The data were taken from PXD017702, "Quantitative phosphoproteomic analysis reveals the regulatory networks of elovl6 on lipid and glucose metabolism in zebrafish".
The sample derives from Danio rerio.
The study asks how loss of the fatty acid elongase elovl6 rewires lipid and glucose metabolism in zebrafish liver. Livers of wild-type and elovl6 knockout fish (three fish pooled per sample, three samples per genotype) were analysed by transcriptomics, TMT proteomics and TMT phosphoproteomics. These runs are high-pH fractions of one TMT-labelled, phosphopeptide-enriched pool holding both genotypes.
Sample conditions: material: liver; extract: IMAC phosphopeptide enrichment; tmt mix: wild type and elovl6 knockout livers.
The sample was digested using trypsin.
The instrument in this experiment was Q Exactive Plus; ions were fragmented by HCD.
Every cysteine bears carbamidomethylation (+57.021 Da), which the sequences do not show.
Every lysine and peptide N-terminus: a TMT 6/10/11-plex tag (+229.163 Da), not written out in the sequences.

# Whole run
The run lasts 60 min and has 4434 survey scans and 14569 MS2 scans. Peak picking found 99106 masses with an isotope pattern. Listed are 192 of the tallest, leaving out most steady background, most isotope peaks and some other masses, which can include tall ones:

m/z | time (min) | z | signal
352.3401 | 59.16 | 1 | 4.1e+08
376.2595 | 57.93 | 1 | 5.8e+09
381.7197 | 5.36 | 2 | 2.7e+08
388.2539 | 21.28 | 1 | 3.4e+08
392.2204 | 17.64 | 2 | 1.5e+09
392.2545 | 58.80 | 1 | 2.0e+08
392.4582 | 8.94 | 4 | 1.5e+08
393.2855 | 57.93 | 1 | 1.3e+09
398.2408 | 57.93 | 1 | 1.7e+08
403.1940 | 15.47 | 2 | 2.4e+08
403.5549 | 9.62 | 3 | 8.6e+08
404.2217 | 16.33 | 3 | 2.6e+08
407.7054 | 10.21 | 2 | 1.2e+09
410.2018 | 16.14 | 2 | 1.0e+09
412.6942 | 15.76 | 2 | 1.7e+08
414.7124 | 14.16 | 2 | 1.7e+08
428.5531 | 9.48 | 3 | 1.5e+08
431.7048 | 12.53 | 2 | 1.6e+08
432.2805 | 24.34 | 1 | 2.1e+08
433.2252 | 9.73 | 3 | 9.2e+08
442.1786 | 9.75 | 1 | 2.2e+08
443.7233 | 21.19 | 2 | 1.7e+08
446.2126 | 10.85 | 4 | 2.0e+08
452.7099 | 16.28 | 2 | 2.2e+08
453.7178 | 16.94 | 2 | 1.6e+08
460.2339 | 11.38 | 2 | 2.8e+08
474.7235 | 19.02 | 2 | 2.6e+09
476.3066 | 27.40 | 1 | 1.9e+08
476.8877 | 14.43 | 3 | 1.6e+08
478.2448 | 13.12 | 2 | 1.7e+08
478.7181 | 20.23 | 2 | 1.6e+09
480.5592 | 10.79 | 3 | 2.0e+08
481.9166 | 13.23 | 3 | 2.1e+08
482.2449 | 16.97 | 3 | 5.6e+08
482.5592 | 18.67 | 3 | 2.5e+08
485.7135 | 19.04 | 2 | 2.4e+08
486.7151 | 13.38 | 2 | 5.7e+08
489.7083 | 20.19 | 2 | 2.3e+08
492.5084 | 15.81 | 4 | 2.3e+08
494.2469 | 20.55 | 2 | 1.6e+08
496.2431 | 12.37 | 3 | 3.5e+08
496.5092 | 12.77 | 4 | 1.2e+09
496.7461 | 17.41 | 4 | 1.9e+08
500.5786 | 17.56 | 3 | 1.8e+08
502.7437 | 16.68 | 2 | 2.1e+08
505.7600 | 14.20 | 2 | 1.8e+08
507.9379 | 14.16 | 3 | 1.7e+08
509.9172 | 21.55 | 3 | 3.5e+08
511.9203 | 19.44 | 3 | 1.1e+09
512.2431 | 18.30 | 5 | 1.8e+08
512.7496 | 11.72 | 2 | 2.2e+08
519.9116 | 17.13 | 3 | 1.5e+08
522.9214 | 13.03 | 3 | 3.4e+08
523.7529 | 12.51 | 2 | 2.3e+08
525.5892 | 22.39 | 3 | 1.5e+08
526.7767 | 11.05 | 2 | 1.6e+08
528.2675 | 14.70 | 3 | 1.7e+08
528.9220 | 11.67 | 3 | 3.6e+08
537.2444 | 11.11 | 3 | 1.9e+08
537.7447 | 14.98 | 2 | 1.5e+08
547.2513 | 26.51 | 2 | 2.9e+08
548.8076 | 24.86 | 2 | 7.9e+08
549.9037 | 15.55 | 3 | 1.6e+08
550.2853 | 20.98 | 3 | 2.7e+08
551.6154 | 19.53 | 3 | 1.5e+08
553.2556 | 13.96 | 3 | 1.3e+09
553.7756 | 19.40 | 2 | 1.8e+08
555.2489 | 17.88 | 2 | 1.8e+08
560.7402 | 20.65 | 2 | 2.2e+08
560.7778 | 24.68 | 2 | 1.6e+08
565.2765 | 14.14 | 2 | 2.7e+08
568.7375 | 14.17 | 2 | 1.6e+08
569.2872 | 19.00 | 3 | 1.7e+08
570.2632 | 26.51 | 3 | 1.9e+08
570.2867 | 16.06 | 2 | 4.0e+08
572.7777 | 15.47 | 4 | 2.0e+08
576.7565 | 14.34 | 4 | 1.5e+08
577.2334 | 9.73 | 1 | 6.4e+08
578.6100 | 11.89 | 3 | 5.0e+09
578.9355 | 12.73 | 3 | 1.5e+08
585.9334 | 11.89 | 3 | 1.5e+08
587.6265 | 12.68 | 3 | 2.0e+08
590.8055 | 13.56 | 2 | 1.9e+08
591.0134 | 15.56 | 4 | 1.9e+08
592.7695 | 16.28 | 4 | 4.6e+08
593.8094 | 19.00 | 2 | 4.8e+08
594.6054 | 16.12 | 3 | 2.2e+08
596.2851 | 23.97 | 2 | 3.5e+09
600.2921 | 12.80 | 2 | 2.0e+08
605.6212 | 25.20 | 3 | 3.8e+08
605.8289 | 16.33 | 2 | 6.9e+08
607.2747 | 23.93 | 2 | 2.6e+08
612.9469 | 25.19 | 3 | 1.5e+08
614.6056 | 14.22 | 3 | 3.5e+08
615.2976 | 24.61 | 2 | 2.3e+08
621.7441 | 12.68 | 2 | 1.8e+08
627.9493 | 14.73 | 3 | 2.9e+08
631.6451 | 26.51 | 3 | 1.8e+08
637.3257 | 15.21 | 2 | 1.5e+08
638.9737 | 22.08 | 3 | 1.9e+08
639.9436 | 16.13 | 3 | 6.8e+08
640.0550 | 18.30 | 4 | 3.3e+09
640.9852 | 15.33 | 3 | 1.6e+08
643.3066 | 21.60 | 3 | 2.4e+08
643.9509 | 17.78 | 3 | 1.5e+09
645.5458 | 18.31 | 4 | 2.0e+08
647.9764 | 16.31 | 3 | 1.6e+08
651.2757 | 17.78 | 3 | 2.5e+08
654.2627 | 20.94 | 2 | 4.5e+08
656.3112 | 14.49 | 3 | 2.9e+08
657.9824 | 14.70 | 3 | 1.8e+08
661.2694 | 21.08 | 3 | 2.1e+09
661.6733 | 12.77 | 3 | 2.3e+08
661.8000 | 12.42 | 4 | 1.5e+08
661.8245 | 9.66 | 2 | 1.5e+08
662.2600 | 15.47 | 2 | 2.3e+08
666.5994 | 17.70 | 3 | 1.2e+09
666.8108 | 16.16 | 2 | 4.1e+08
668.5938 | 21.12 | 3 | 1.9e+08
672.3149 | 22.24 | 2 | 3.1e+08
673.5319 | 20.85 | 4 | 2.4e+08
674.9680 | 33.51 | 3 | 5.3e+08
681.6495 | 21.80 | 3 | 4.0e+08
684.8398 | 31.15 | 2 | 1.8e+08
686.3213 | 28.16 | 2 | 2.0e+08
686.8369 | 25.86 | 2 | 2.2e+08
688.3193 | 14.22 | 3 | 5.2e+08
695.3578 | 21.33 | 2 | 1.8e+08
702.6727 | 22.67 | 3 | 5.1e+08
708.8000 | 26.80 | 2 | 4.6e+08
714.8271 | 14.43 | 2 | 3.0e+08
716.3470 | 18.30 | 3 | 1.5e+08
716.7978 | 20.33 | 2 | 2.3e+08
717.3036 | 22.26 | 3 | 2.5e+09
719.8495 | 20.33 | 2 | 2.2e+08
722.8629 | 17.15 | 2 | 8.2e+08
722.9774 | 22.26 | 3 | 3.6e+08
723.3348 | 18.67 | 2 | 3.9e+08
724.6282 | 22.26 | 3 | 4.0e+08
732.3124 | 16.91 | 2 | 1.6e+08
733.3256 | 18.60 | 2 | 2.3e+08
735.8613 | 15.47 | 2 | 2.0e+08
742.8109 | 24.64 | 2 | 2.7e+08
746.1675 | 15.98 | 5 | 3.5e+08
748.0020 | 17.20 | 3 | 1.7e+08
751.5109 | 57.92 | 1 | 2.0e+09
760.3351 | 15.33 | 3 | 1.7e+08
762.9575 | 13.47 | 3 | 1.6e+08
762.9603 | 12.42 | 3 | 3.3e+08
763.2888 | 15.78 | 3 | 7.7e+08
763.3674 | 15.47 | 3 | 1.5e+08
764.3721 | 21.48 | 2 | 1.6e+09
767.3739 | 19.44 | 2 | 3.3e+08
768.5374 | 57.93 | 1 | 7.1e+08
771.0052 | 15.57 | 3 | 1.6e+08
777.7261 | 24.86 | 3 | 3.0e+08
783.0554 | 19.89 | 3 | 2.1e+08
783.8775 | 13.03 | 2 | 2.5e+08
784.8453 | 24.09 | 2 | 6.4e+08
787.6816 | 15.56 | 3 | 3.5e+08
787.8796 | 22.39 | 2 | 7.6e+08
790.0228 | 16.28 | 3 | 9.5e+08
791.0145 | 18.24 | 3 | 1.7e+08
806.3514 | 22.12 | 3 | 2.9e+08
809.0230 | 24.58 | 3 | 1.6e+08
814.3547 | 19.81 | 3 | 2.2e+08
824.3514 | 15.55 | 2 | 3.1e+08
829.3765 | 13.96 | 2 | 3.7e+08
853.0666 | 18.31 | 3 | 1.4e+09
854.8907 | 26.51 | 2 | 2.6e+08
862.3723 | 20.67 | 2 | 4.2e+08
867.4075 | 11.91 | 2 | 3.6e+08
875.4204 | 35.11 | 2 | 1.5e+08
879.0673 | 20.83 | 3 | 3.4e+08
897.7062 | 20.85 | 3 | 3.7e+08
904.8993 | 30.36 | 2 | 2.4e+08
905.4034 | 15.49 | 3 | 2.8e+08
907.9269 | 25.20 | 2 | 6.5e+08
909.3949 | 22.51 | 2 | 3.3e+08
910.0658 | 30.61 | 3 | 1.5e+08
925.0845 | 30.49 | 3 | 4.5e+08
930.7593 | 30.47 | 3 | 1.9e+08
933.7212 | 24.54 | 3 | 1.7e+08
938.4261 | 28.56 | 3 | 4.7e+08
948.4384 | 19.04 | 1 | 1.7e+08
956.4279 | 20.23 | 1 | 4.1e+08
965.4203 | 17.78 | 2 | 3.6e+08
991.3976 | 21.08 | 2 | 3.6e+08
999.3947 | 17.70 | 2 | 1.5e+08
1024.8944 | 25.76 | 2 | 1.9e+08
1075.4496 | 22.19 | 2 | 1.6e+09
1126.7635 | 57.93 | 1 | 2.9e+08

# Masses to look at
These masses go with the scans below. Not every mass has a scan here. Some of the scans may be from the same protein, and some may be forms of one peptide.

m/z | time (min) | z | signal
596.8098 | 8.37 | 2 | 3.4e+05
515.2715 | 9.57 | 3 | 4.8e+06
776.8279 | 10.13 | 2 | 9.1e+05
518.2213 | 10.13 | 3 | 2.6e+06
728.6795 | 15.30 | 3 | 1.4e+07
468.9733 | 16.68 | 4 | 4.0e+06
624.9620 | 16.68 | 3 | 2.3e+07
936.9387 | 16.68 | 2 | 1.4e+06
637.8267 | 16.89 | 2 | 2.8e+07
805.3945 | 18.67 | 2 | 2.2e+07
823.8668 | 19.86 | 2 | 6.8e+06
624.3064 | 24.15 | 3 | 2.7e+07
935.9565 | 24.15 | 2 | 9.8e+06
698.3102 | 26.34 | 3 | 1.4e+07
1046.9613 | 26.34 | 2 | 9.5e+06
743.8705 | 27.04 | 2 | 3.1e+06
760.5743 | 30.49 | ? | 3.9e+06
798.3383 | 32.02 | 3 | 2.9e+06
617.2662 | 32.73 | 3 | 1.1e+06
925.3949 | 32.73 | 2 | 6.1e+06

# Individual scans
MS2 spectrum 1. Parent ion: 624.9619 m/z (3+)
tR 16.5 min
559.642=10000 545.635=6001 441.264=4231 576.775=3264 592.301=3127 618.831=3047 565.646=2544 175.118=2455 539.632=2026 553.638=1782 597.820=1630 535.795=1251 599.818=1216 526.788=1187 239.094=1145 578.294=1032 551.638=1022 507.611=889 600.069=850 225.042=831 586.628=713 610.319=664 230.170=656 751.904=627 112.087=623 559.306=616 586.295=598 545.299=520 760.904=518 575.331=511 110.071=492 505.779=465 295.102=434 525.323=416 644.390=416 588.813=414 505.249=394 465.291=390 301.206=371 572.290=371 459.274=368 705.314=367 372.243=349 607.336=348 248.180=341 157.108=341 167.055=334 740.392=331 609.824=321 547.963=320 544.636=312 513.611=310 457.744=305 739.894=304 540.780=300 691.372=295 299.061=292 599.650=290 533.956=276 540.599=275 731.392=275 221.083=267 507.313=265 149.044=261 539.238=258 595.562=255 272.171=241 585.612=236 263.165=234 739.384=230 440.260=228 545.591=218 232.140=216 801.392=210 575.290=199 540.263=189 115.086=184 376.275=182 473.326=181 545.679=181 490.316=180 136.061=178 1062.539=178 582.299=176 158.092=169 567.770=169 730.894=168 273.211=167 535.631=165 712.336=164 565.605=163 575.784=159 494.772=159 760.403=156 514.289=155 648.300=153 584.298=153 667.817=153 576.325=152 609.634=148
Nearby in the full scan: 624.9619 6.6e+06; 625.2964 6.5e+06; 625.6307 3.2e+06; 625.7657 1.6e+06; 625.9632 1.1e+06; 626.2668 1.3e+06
Proposed peptide: AAS[+79.9663]PS[+79.9663]PYREPPRR
Certainty: very high
From: Cyclin-dependent kinase 12 (cdk12, F1R6Y1)
Annotated peaks:
  112.087 immonium R-NH3
  157.108 y1-H2O
  158.092 y1-NH3
  175.118 y1
  230.170 cleaved tag
  263.165 y4++
  273.211 a1
  301.206 b1
  372.243 b2
  441.264 b3-H3PO4
  507.313 y4-H2O
  525.323 y4
  526.788 y8-H2O++
  535.795 y8++
  539.238 b3
  592.301 precursor-H3PO4+++
  618.831 y10-H3PO4++
  667.817 y10++
  705.314 b5-H3PO4

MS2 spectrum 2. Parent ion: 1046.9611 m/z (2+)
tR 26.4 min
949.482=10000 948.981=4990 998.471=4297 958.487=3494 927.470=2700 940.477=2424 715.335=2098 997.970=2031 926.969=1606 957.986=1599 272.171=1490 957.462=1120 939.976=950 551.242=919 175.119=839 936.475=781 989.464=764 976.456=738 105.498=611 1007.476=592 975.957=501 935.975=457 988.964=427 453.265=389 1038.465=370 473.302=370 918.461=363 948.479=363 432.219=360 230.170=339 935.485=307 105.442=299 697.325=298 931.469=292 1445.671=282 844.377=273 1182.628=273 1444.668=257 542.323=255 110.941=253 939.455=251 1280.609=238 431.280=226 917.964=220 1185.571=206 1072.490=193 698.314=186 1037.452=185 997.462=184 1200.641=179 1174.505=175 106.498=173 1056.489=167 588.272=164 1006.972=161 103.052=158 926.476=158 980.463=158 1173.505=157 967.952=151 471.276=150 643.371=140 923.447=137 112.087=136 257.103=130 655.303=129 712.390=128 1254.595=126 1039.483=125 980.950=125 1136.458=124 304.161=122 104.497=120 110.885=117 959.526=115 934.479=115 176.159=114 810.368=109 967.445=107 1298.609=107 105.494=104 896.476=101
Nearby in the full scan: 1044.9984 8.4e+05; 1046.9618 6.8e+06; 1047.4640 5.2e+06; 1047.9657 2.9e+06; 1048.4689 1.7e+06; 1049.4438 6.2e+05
Proposed peptide: SRS[+79.9663]TS[+79.9663]LDLEPGEQER
Certainty: moderate
Not ruled out: S[+79.9663]RSTS[+79.9663]LDLEPGEQER (very low); SRST[+79.9663]S[+79.9663]LDLEPGEQER (very low)
From: Supervillin isoform X1 (svild, A0AC58GXG4)
Annotated peaks for the leading candidate:
  112.087 immonium R-NH3
  175.119 y1
  230.170 cleaved tag
  304.161 y2
  432.219 y3
  473.302 b2
  542.323 b3-H3PO4
  643.371 b4-H3PO4
  697.325 y6-H2O
  698.314 y6-NH3
  715.335 y6
  810.368 b5-H3PO4
  844.377 y7
  923.447 b6-H3PO4
  939.455 y8-H2O
  957.462 y8
  997.970 precursor-H3PO4++
  998.471 precursor-H3PO4++ iso1
  1072.490 y9
  1136.458 b7
  1185.571 y10
  1254.595 y11-H3PO4
  1280.609 b9-H3PO4

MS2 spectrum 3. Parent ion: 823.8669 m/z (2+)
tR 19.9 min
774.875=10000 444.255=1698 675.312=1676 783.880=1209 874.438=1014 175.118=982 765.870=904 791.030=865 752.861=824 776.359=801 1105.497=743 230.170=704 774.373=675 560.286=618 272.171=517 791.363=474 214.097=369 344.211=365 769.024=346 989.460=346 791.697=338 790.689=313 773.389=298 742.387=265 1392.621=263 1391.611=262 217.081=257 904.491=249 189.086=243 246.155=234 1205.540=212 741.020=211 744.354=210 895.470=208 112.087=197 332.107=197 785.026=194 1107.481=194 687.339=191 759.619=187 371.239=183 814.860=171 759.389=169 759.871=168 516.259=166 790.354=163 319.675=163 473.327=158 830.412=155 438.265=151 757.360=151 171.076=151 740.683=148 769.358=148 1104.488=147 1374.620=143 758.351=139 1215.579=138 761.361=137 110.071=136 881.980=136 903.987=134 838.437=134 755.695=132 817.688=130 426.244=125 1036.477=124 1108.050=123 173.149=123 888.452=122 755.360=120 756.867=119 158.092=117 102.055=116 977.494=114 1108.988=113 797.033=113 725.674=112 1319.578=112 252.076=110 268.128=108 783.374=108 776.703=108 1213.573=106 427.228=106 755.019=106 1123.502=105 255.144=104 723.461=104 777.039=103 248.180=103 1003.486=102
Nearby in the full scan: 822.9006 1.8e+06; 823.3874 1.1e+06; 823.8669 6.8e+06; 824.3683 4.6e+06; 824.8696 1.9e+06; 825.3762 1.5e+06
Proposed peptide: NTDDTPYS[+79.9663]PTAR
Certainty: very high
From: Lysine-specific demethylase phf2 (phf2, Q6P949)
Annotated peaks:
  112.087 immonium R-NH3
  158.092 y1-NH3
  175.118 y1
  189.086 internal-TD-CO
  217.081 internal-TD
  230.170 cleaved tag
  246.155 y2
  332.107 internal-TDD
  344.211 b1
  426.244 y4-H2O
  427.228 y4-NH3
  444.255 y4
  560.286 b3
  675.312 b4
  758.351 b5-H2O
  773.389 y7-H3PO4
  774.875 precursor-H3PO4++
  776.359 b5
  814.860 precursor-H2O++
  874.438 y8-H3PO4
  989.460 y9-H3PO4
  1036.477 b7
  1104.488 y10-H3PO4
  1105.497 b8-H3PO4
  1205.540 y11-H3PO4
  1374.620 b11-H3PO4

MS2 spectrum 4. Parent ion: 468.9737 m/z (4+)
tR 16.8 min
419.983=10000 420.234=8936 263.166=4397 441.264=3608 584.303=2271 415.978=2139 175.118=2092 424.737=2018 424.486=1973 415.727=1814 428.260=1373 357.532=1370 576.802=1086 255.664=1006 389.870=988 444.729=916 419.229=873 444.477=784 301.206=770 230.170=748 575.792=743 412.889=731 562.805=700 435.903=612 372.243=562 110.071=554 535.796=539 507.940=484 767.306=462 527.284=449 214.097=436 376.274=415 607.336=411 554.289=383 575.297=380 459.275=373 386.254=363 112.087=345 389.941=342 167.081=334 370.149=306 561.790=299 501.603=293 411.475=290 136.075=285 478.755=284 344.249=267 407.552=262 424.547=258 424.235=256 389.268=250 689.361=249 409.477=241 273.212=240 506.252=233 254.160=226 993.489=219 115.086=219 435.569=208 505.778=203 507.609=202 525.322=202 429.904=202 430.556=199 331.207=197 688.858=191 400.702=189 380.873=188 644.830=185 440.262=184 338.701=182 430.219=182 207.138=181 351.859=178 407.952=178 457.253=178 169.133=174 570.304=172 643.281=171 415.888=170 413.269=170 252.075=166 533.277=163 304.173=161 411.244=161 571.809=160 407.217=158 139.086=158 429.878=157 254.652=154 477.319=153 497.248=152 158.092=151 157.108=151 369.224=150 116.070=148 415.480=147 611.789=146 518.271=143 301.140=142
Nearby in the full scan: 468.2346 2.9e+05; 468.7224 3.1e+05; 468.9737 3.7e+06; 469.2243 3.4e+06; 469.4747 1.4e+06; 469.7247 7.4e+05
Same neutral mass as scan 1, in a different charge state and at about the same time. Shared peaks include that scan's b1, b2, y1, y4, y4++ and y8++.
Proposed peptide: AAS[+79.9663]PS[+79.9663]PYREPPRR
Certainty: very high
From: Cyclin-dependent kinase 12 (cdk12, F1R6Y1)
Annotated peaks:
  112.087 immonium R-NH3
  136.075 immonium Y
  157.108 y1-H2O
  158.092 y1-NH3
  175.118 y1
  230.170 cleaved tag
  254.652 y4-NH3++
  263.166 y4++
  273.212 a1
  301.206 b1
  344.249 a2
  357.532 y8+++
  372.243 b2
  411.244 y3-NH3
  441.264 b3-H3PO4
  444.477 precursor-H3PO4++++
  444.729 precursor-H3PO4++++ iso1
  478.755 y7-NH3++
  525.322 y4
  527.284 y8-NH3++
  535.796 y8++
  570.304 y9-H3PO4++

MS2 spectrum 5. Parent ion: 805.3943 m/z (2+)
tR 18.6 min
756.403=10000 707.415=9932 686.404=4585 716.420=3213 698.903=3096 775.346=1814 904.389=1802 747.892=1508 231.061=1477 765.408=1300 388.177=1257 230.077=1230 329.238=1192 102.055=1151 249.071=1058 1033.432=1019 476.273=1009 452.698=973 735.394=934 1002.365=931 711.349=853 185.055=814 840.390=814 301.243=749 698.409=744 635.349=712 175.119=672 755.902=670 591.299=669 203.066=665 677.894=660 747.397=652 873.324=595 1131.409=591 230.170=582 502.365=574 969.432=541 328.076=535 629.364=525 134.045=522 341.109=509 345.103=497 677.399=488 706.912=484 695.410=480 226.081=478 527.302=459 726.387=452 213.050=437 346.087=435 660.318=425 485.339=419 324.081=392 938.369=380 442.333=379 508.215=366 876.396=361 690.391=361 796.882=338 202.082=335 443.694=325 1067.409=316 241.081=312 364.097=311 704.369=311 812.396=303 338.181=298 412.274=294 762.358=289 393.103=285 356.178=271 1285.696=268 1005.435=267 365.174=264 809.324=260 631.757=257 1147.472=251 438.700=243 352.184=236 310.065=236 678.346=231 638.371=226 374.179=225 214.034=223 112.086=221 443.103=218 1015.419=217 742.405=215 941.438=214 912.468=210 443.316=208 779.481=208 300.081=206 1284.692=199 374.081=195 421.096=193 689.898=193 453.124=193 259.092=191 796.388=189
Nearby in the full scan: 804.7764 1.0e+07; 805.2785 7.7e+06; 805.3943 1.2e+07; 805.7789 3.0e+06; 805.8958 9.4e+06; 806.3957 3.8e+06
Proposed peptide: VRS[+79.9663]RS[+79.9663]PISYR
Certainty: moderate
From: RNA binding motif protein 12B (rbm12bb, E7F6E2), if the peptide is right
Annotated peaks:
  112.086 immonium R-NH3
  175.119 y1
  230.170 cleaved tag
  301.243 a1
  329.238 b1
  338.181 y2
  485.339 b2
  635.349 y5
  704.369 y6-H3PO4
  756.403 precursor-H3PO4++
  796.388 precursor-H2O++
  796.882 precursor-NH3++

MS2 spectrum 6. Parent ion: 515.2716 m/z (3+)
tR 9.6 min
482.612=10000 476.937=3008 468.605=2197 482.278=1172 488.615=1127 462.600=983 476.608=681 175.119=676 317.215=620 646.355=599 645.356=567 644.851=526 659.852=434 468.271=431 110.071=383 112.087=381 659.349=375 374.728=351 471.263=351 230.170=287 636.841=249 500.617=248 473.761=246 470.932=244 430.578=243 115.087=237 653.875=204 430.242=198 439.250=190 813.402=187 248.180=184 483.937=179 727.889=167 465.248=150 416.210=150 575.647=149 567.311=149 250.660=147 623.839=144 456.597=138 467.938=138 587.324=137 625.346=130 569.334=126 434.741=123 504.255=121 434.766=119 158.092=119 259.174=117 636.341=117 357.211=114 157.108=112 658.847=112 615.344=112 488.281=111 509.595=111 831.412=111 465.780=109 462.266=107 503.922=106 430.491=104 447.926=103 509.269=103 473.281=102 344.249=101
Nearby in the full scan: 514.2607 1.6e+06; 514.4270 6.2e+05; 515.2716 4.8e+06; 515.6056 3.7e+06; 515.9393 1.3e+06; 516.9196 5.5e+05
Proposed peptide: RNS[+79.9663]EDKTR
Certainty: moderate
From: Cilia- and flagella-associated protein 97 (cfap97, Q6NW81), if the peptide is right
Annotated peaks:
  112.087 immonium R-NH3
  157.108 y1-H2O
  158.092 y1-NH3
  175.119 y1
  230.170 cleaved tag
  250.660 b2++
  317.215 y3++
  374.728 y4++
  430.242 y5-H2O++
  439.250 y5++
  473.761 y6-H3PO4++
  482.612 precursor-H3PO4+++
  509.269 precursor-H2O+++
  509.595 precursor-NH3+++
  569.334 b3-H3PO4
  813.402 b5-H3PO4

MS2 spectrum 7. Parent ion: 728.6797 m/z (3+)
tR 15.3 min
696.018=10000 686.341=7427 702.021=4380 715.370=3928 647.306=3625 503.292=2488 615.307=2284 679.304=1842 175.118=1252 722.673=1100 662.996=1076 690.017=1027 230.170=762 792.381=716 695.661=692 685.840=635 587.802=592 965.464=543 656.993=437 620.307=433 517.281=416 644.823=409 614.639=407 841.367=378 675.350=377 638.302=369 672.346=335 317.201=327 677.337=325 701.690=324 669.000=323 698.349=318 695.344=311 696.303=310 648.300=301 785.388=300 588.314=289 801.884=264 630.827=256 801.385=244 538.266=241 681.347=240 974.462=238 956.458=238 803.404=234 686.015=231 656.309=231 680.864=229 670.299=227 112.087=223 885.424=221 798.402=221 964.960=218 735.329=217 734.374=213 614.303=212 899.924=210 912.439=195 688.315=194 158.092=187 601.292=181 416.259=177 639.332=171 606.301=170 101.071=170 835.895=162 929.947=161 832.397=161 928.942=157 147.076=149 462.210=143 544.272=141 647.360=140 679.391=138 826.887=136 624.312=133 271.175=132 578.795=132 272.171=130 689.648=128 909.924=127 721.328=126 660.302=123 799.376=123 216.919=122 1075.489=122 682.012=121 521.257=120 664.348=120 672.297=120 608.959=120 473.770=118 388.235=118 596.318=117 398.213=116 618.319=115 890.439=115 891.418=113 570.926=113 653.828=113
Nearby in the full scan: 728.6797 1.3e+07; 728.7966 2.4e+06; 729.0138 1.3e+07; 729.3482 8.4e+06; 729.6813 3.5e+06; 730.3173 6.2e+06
Proposed peptide: SAEASQSQRNT[+79.9663]PDSQLR
Certainty: very high
From: RNA binding motif protein 12B (rbm12bb, E7F6E2)
Annotated peaks:
  101.071 immonium Q
  112.087 immonium R-NH3
  158.092 y1-NH3
  175.118 y1
  230.170 cleaved tag
  271.175 y2-NH3
  317.201 b1
  388.235 b2
  416.259 y3
  503.292 y4
  517.281 b3
  578.795 b9-H2O++
  587.802 b9++
  588.314 b4
  601.292 y5-NH3
  618.319 y5
  644.823 b10++
  675.350 b5
  686.341 b11-H3PO4++
  696.018 precursor-H3PO4+++
  698.349 y6-NH3
  715.370 y6
  722.673 precursor-H2O+++
  735.329 b11++
  785.388 b6-H2O
  792.381 b13-H3PO4++
  798.402 y7-H3PO4
  803.404 b6
  835.895 b14-H3PO4++
  841.367 b13++
  885.424 y16-H3PO4++
  890.439 b7
  899.924 b15-H3PO4++
  956.458 b16-H3PO4++

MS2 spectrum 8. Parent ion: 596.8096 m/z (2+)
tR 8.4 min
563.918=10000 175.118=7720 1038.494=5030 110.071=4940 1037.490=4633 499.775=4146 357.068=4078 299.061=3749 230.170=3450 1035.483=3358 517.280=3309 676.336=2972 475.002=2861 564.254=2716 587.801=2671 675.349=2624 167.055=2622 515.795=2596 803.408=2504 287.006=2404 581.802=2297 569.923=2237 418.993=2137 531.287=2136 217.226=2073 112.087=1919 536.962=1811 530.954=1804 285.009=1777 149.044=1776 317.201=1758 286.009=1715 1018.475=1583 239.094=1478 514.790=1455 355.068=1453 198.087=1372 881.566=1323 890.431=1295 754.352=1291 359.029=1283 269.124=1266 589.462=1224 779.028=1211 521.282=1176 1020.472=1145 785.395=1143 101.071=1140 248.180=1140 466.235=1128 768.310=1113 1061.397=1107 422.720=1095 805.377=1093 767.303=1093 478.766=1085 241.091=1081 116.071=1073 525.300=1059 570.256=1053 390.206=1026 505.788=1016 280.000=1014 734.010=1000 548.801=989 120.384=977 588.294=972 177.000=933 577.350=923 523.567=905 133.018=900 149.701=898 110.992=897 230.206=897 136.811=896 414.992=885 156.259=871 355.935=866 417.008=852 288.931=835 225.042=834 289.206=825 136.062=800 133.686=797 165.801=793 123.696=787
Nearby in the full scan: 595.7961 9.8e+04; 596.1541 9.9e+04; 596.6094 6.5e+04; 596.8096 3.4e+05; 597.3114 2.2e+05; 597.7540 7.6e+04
Compared with scan 7, this peptide measures about 991.41 Da lighter. The peaks in common include that scan's b1, b3, b5, b6, b7 and y1.
Proposed peptide: SAEASQSQR
Certainty: very high
From: RNA binding motif protein 12B (rbm12bb, E7F6E2)
Annotated peaks:
  101.071 immonium Q
  112.087 immonium R-NH3
  175.118 y1
  230.170 cleaved tag
  289.206 a1
  317.201 b1
  390.206 y3
  517.280 b3
  587.801 precursor-H2O++
  588.294 precursor-NH3++
  675.349 b5
  676.336 y6
  785.395 b6-H2O
  803.408 b6
  805.377 y7
  890.431 b7

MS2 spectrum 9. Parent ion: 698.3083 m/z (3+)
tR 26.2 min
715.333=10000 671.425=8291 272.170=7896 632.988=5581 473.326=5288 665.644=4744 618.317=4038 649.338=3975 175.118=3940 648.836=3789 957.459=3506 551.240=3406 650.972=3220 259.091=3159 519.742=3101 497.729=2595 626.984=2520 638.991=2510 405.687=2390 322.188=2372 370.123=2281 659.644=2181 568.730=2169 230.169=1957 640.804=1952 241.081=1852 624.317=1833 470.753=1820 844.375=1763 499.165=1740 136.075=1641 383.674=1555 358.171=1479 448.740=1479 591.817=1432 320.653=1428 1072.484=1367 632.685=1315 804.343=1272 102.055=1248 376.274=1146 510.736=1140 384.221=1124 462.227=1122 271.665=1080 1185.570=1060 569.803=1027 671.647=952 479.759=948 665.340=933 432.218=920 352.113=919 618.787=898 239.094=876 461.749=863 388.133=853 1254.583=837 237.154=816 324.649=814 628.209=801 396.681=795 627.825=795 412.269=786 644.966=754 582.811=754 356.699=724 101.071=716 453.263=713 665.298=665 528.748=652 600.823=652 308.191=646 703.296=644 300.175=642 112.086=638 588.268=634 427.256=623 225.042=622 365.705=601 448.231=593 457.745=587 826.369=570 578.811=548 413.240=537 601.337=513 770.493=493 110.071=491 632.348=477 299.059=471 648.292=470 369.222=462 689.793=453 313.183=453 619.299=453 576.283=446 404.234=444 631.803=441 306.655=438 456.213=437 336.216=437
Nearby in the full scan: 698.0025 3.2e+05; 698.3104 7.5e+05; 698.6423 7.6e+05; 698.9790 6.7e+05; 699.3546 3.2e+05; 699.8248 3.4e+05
Proposed peptide: SRS[+79.9663]TS[+79.9663]LDLEPGEQER
Certainty: moderate
Not ruled out: S[+79.9663]RSTS[+79.9663]LDLEPGEQER (very low)
From: Supervillin isoform X1 (svild, A0AC58GXG4)
Annotated peaks for the leading candidate:
  101.071 immonium Q
  102.055 immonium E
  112.086 immonium R-NH3
  175.118 y1
  230.169 cleaved tag
  237.154 b2++
  271.665 b3-H3PO4++
  320.653 b3++
  322.188 b4-H3PO4++
  358.171 y6++
  405.687 b5-H3PO4++
  432.218 y3
  462.227 b6-H3PO4++
  519.742 b7-H3PO4++
  568.730 b7++
  576.283 b8-H3PO4++
  640.804 b9-H3PO4++
  665.644 precursor-H3PO4+++
  689.793 b9++
  715.333 y6
  826.369 y7-H2O
  844.375 y7
  957.459 y8
  1072.484 y9
  1185.570 y10
  1254.583 y11-H3PO4

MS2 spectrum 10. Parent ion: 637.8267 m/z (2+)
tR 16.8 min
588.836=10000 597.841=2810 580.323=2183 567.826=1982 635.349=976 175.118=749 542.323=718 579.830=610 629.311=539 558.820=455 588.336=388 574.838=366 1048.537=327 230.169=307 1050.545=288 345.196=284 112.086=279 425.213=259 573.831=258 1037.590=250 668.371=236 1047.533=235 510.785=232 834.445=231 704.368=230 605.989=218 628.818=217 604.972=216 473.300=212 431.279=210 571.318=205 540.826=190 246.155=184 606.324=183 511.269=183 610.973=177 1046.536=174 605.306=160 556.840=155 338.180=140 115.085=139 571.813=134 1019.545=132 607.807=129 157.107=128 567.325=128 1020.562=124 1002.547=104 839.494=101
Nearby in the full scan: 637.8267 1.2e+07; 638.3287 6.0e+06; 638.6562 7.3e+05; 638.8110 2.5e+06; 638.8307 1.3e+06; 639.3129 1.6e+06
Proposed peptide: SRS[+79.9663]PISYR
Certainty: moderate
From: RNA binding motif protein 12B (rbm12bb, E7F6E2), if the peptide is right
Annotated peaks:
  112.086 immonium R-NH3
  157.107 y1-H2O
  175.118 y1
  230.169 cleaved tag
  338.180 y2
  425.213 y3
  473.300 b2
  542.323 b3-H3PO4
  588.836 precursor-H3PO4++
  628.818 precursor-H2O++
  629.311 precursor-NH3++
  635.349 y5
  704.368 y6-H3PO4
  839.494 b6-H3PO4
  1002.547 b7-H3PO4

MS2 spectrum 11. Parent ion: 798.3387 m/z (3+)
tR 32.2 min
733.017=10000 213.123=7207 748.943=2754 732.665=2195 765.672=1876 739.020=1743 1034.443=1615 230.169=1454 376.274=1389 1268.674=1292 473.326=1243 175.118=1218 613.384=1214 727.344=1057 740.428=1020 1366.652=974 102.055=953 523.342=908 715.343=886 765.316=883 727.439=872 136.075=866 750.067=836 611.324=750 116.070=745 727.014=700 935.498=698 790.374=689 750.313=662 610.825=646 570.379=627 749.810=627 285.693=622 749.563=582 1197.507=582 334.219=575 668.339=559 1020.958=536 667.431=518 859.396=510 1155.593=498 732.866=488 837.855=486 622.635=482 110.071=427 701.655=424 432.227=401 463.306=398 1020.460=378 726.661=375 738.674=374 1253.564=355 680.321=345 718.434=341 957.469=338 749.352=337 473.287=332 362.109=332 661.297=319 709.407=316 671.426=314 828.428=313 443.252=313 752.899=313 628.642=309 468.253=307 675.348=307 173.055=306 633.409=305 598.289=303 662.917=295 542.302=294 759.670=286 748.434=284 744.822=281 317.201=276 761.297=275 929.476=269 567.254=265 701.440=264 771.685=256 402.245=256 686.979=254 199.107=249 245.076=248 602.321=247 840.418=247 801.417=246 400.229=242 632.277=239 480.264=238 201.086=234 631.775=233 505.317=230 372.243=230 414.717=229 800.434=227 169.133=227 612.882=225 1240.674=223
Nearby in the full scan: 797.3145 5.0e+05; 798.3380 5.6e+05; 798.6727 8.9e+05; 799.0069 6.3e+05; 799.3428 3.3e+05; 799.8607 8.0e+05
Proposed peptide: SYS[+79.9663]S[+79.9663]DEDREPEADFK
Certainty: moderate
Not ruled out: SY[+79.9663]SS[+79.9663]DEDREPEADFK (very low)
From: Cilia- and flagella-associated protein 97 (cfap97, Q6NW81)
Annotated peaks for the leading candidate:
  102.055 immonium E
  136.075 immonium Y
  230.169 cleaved tag
  317.201 b1
  376.274 y1
  468.253 y6++
  480.264 b2
  523.342 y2
  610.825 y8++
  611.324 y8++ iso1
  668.339 y9++
  709.407 y4
  732.866 y10++
  765.672 precursor-H3PO4+++
  790.374 y11++
  935.498 y6

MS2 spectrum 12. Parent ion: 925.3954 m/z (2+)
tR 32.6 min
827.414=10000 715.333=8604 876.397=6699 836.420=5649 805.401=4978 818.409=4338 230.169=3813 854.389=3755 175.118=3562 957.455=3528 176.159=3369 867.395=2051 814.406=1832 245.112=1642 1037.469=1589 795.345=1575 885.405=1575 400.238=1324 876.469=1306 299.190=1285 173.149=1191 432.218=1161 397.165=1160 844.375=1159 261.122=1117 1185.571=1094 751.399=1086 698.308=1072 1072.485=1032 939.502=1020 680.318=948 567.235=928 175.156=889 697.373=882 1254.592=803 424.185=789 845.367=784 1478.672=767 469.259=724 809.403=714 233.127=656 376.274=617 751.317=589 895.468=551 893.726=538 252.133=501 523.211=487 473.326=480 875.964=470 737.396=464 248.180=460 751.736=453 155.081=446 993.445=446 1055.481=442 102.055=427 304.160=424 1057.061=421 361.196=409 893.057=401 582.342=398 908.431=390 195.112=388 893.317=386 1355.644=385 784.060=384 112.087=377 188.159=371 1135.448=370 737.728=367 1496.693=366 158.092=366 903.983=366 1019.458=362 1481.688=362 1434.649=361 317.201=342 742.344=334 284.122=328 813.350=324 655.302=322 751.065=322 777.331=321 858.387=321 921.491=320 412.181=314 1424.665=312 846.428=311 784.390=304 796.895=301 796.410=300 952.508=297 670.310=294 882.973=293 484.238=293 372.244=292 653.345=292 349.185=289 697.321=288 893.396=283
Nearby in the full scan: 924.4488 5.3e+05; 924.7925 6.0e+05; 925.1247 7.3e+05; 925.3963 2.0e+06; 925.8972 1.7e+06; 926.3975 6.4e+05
Proposed peptide: S[+79.9663]TS[+79.9663]LDLEPGEQER
Certainty: very high
From: Supervillin isoform X1 (svild, A0AC58GXG4)
Annotated peaks:
  102.055 immonium E
  112.087 immonium R-NH3
  158.092 y1-NH3
  175.118 y1
  230.169 cleaved tag
  284.122 internal-EPG
  304.160 y2
  397.165 b1
  400.238 b2-H3PO4
  412.181 internal-PGEQ
  432.218 y3
  567.235 b3-H3PO4
  680.318 b4-H3PO4
  697.321 y6-H2O
  698.308 y6-NH3
  715.333 y6
  795.345 b5-H3PO4
  844.375 y7
  876.397 precursor-H3PO4++
  893.317 b5
  908.431 b6-H3PO4
  957.455 y8
  1037.469 b7-H3PO4
  1072.485 y9
  1135.448 b7
  1185.571 y10
  1254.592 y11-H3PO4
  1355.644 y12-H3PO4

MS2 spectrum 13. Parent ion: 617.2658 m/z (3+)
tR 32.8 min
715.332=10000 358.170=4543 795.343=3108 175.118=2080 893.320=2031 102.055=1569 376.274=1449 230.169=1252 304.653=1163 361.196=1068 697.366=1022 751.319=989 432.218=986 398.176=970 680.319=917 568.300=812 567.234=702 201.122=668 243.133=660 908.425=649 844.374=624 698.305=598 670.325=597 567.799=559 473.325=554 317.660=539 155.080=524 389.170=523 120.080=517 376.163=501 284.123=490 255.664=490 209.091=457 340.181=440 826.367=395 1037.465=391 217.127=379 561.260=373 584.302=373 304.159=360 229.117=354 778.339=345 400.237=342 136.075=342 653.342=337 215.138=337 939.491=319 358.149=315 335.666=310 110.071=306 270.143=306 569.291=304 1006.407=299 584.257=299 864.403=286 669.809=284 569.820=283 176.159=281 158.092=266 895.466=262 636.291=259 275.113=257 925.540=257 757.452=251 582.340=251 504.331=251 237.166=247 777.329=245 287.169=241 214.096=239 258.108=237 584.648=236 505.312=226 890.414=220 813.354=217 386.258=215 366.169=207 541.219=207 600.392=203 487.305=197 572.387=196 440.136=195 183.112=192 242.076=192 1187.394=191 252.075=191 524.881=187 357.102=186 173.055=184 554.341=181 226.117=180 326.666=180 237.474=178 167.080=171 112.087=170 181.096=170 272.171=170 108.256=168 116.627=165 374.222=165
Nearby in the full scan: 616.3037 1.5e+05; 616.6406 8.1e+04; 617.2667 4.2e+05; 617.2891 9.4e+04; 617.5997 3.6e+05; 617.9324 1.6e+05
Same neutral mass as scan 12, at another charge and at about the same time. The peaks in common include that scan's b5, y1, y2, y3, y6 and y7.
Proposed peptide: S[+79.9663]TS[+79.9663]LDLEPGEQER
Certainty: moderate
Not ruled out: ST[+79.9663]S[+79.9663]LDLEPGEQER (very low)
From: Supervillin isoform X1 (svild, A0AC58GXG4)
Annotated peaks for the leading candidate:
  102.055 immonium E
  112.087 immonium R-NH3
  155.080 internal-PG
  158.092 y1-NH3
  175.118 y1
  201.122 internal-LD-CO
  215.138 internal-LE-CO
  229.117 internal-LD
  230.169 cleaved tag
  243.133 internal-LE
  258.108 internal-EQ
  284.123 internal-EPG
  304.159 y2
  358.170 y6++
  400.237 b2-H3PO4
  432.218 y3
  541.219 internal-PGEQE
  561.260 y4
  567.234 b3-H3PO4
  680.319 b4-H3PO4
  698.305 y6-NH3
  715.332 y6
  795.343 b5-H3PO4
  826.367 y7-H2O
  844.374 y7
  893.320 b5
  908.425 b6-H3PO4
  1006.407 b6
  1037.465 b7-H3PO4

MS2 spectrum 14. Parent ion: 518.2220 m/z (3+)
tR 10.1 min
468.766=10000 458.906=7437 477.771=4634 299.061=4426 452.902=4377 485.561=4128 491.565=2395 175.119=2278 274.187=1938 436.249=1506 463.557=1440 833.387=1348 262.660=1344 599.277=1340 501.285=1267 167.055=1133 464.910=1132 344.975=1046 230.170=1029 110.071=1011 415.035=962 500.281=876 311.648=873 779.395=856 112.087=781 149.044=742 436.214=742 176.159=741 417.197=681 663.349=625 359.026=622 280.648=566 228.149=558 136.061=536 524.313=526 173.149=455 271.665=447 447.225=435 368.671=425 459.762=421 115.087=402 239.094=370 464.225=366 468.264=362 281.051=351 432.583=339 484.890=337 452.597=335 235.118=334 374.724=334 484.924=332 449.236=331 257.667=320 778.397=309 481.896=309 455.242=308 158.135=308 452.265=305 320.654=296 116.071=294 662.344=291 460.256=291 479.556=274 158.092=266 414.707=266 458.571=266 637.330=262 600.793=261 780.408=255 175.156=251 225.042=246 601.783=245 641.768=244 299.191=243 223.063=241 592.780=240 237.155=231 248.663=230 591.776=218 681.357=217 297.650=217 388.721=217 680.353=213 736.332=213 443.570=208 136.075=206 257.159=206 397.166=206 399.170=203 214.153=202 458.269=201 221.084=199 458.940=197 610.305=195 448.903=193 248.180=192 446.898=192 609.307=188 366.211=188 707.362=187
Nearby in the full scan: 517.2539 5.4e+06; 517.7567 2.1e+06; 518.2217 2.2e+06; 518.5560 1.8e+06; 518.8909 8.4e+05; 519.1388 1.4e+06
Proposed peptide: S[+79.9663]RS[+79.9663]PHYSSSR
Certainty: very high
From: Cyclin-dependent kinase 12 (cdk12, F1R6Y1)
Annotated peaks:
  110.071 immonium H
  112.087 immonium R-NH3
  136.075 immonium Y
  158.092 y1-NH3
  175.119 y1
  228.149 b2-H3PO4++
  230.170 cleaved tag
  311.648 b3-H3PO4++
  368.671 y6++
  397.166 b1
  417.197 y7++
  436.214 y4
  485.561 precursor-H3PO4+++
  599.277 y5
  736.332 y6
  833.387 y7

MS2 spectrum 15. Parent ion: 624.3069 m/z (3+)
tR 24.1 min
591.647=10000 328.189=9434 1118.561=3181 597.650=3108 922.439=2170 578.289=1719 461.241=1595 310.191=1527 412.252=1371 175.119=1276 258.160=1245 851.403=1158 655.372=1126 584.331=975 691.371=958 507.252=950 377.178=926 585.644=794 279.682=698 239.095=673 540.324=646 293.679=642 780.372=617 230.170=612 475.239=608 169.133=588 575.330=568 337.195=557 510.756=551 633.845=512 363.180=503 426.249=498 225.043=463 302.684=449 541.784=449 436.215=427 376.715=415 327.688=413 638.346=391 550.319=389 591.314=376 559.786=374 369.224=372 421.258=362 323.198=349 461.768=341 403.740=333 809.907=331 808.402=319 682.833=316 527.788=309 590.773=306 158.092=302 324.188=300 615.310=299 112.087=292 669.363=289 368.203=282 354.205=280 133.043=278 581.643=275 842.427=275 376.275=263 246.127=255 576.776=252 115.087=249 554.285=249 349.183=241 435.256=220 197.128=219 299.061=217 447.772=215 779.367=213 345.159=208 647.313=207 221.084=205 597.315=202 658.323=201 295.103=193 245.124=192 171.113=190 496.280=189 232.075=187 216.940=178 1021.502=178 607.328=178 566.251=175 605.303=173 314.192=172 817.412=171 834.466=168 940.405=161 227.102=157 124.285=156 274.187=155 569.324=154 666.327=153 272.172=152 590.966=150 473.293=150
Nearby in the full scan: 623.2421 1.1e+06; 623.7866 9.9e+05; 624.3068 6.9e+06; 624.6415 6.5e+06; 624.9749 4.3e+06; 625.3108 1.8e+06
Proposed peptide: ERAS[+79.9663]PVACLAASSSR
Certainty: very high
From: Cyclin-dependent kinase 12 (cdk12, F1R6Y1)
Annotated peaks:
  112.087 immonium R-NH3
  133.043 immonium C(cam)
  158.092 y1-NH3
  169.133 internal-PV-CO
  171.113 internal-VA
  175.119 y1
  197.128 internal-PV
  230.170 cleaved tag
  232.075 internal-AC
  245.124 y2-NH3
  258.160 b2++
  293.679 b3++
  328.189 b4-H3PO4++
  345.159 internal-ACL
  349.183 y3
  376.715 b5-H3PO4++
  377.178 b4++
  426.249 b6-H3PO4++
  436.215 y4
  461.768 b7-H3PO4++
  475.239 b6++
  507.252 y5
  510.756 b7++
  541.784 b8-H3PO4++
  559.786 y11++
  569.324 b3-NH3
  578.289 y6
  590.773 b8++
  591.647 precursor-H3PO4+++
  633.845 b10-H3PO4++
  647.313 b9++
  655.372 b4-H3PO4
  669.363 b11-H3PO4++
  682.833 b10++
  691.371 y7
  851.403 y8
  922.439 y9
  1021.502 y10
  1118.561 y11

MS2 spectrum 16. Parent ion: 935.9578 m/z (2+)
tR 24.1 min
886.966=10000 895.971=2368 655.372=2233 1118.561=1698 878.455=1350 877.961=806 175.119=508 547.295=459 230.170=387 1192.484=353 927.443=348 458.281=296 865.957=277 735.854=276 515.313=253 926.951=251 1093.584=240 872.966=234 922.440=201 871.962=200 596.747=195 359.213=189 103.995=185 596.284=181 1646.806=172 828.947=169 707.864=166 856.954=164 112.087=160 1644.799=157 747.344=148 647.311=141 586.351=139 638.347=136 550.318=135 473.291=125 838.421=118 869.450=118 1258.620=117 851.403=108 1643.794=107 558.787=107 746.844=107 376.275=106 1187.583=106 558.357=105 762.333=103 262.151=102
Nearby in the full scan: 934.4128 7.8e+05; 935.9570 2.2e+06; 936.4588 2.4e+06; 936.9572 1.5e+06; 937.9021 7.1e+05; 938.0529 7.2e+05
Same neutral mass as scan 15, at another charge and at about the same time. The peaks in common include that scan's b9++, y1, y8, y9 and y11.
Proposed peptide: ERAS[+79.9663]PVACLAASSSR
Certainty: very high
From: Cyclin-dependent kinase 12 (cdk12, F1R6Y1)
Annotated peaks:
  112.087 immonium R-NH3
  175.119 y1
  230.170 cleaved tag
  262.151 y2
  359.213 b1
  515.313 b2
  558.357 a3
  586.351 b3
  647.311 b9++
  655.372 b4-H3PO4
  707.864 y14-H3PO4++
  851.403 y8
  886.966 precursor-H3PO4++
  922.440 y9
  926.951 precursor-H2O++
  927.443 precursor-NH3++
  1118.561 y11
  1187.583 y12-H3PO4
  1258.620 y13-H3PO4

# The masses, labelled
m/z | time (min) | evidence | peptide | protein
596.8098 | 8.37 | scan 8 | SAEASQSQR | rbm12bb
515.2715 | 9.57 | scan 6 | RNS[+79.9663]EDKTR (uncertain) | cfap97, if the peptide is right
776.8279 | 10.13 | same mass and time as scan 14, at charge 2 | S[+79.9663]RS[+79.9663]PHYSSSR | cdk12
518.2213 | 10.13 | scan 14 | S[+79.9663]RS[+79.9663]PHYSSSR | cdk12
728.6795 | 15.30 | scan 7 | SAEASQSQRNT[+79.9663]PDSQLR | rbm12bb
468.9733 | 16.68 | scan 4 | AAS[+79.9663]PS[+79.9663]PYREPPRR | cdk12
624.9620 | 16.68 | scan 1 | AAS[+79.9663]PS[+79.9663]PYREPPRR | cdk12
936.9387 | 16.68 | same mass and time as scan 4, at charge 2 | AAS[+79.9663]PS[+79.9663]PYREPPRR | cdk12
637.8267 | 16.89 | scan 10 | SRS[+79.9663]PISYR (uncertain) | rbm12bb, if the peptide is right
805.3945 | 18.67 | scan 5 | VRS[+79.9663]RS[+79.9663]PISYR (uncertain) | rbm12bb, if the peptide is right
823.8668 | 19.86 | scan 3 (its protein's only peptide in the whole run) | NTDDTPYS[+79.9663]PTAR | phf2 (rests on one peptide)
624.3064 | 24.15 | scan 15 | ERAS[+79.9663]PVACLAASSSR | cdk12
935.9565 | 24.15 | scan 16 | ERAS[+79.9663]PVACLAASSSR | cdk12
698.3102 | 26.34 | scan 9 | SRS[+79.9663]TS[+79.9663]LDLEPGEQER (site uncertain) | svild
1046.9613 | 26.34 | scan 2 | SRS[+79.9663]TS[+79.9663]LDLEPGEQER (site uncertain) | svild
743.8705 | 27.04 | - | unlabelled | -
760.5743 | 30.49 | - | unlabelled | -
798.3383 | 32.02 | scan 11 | SYS[+79.9663]S[+79.9663]DEDREPEADFK (site uncertain) | cfap97
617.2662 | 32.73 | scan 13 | S[+79.9663]TS[+79.9663]LDLEPGEQER (site uncertain) | svild
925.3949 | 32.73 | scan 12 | S[+79.9663]TS[+79.9663]LDLEPGEQER | svild

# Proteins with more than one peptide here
- Scans 1, 4, 14, 15 and 16: 3 peptides of Cyclin-dependent kinase 12 (cdk12, F1R6Y1). These scans cover residues 178-192, 296-308 and 363-372 of its 1293 residues.
- Scans 2, 9, 12 and 13: 2 peptides of Supervillin isoform X1 (svild, A0AC58GXG4). These scans cover residues 281-295 of its 1460 residues.
- Scans 7 and 8: 2 peptides of RNA binding motif protein 12B (rbm12bb, E7F6E2). These scans cover residues 375-391 of its 685 residues. Scans 5 and 10 may belong here too.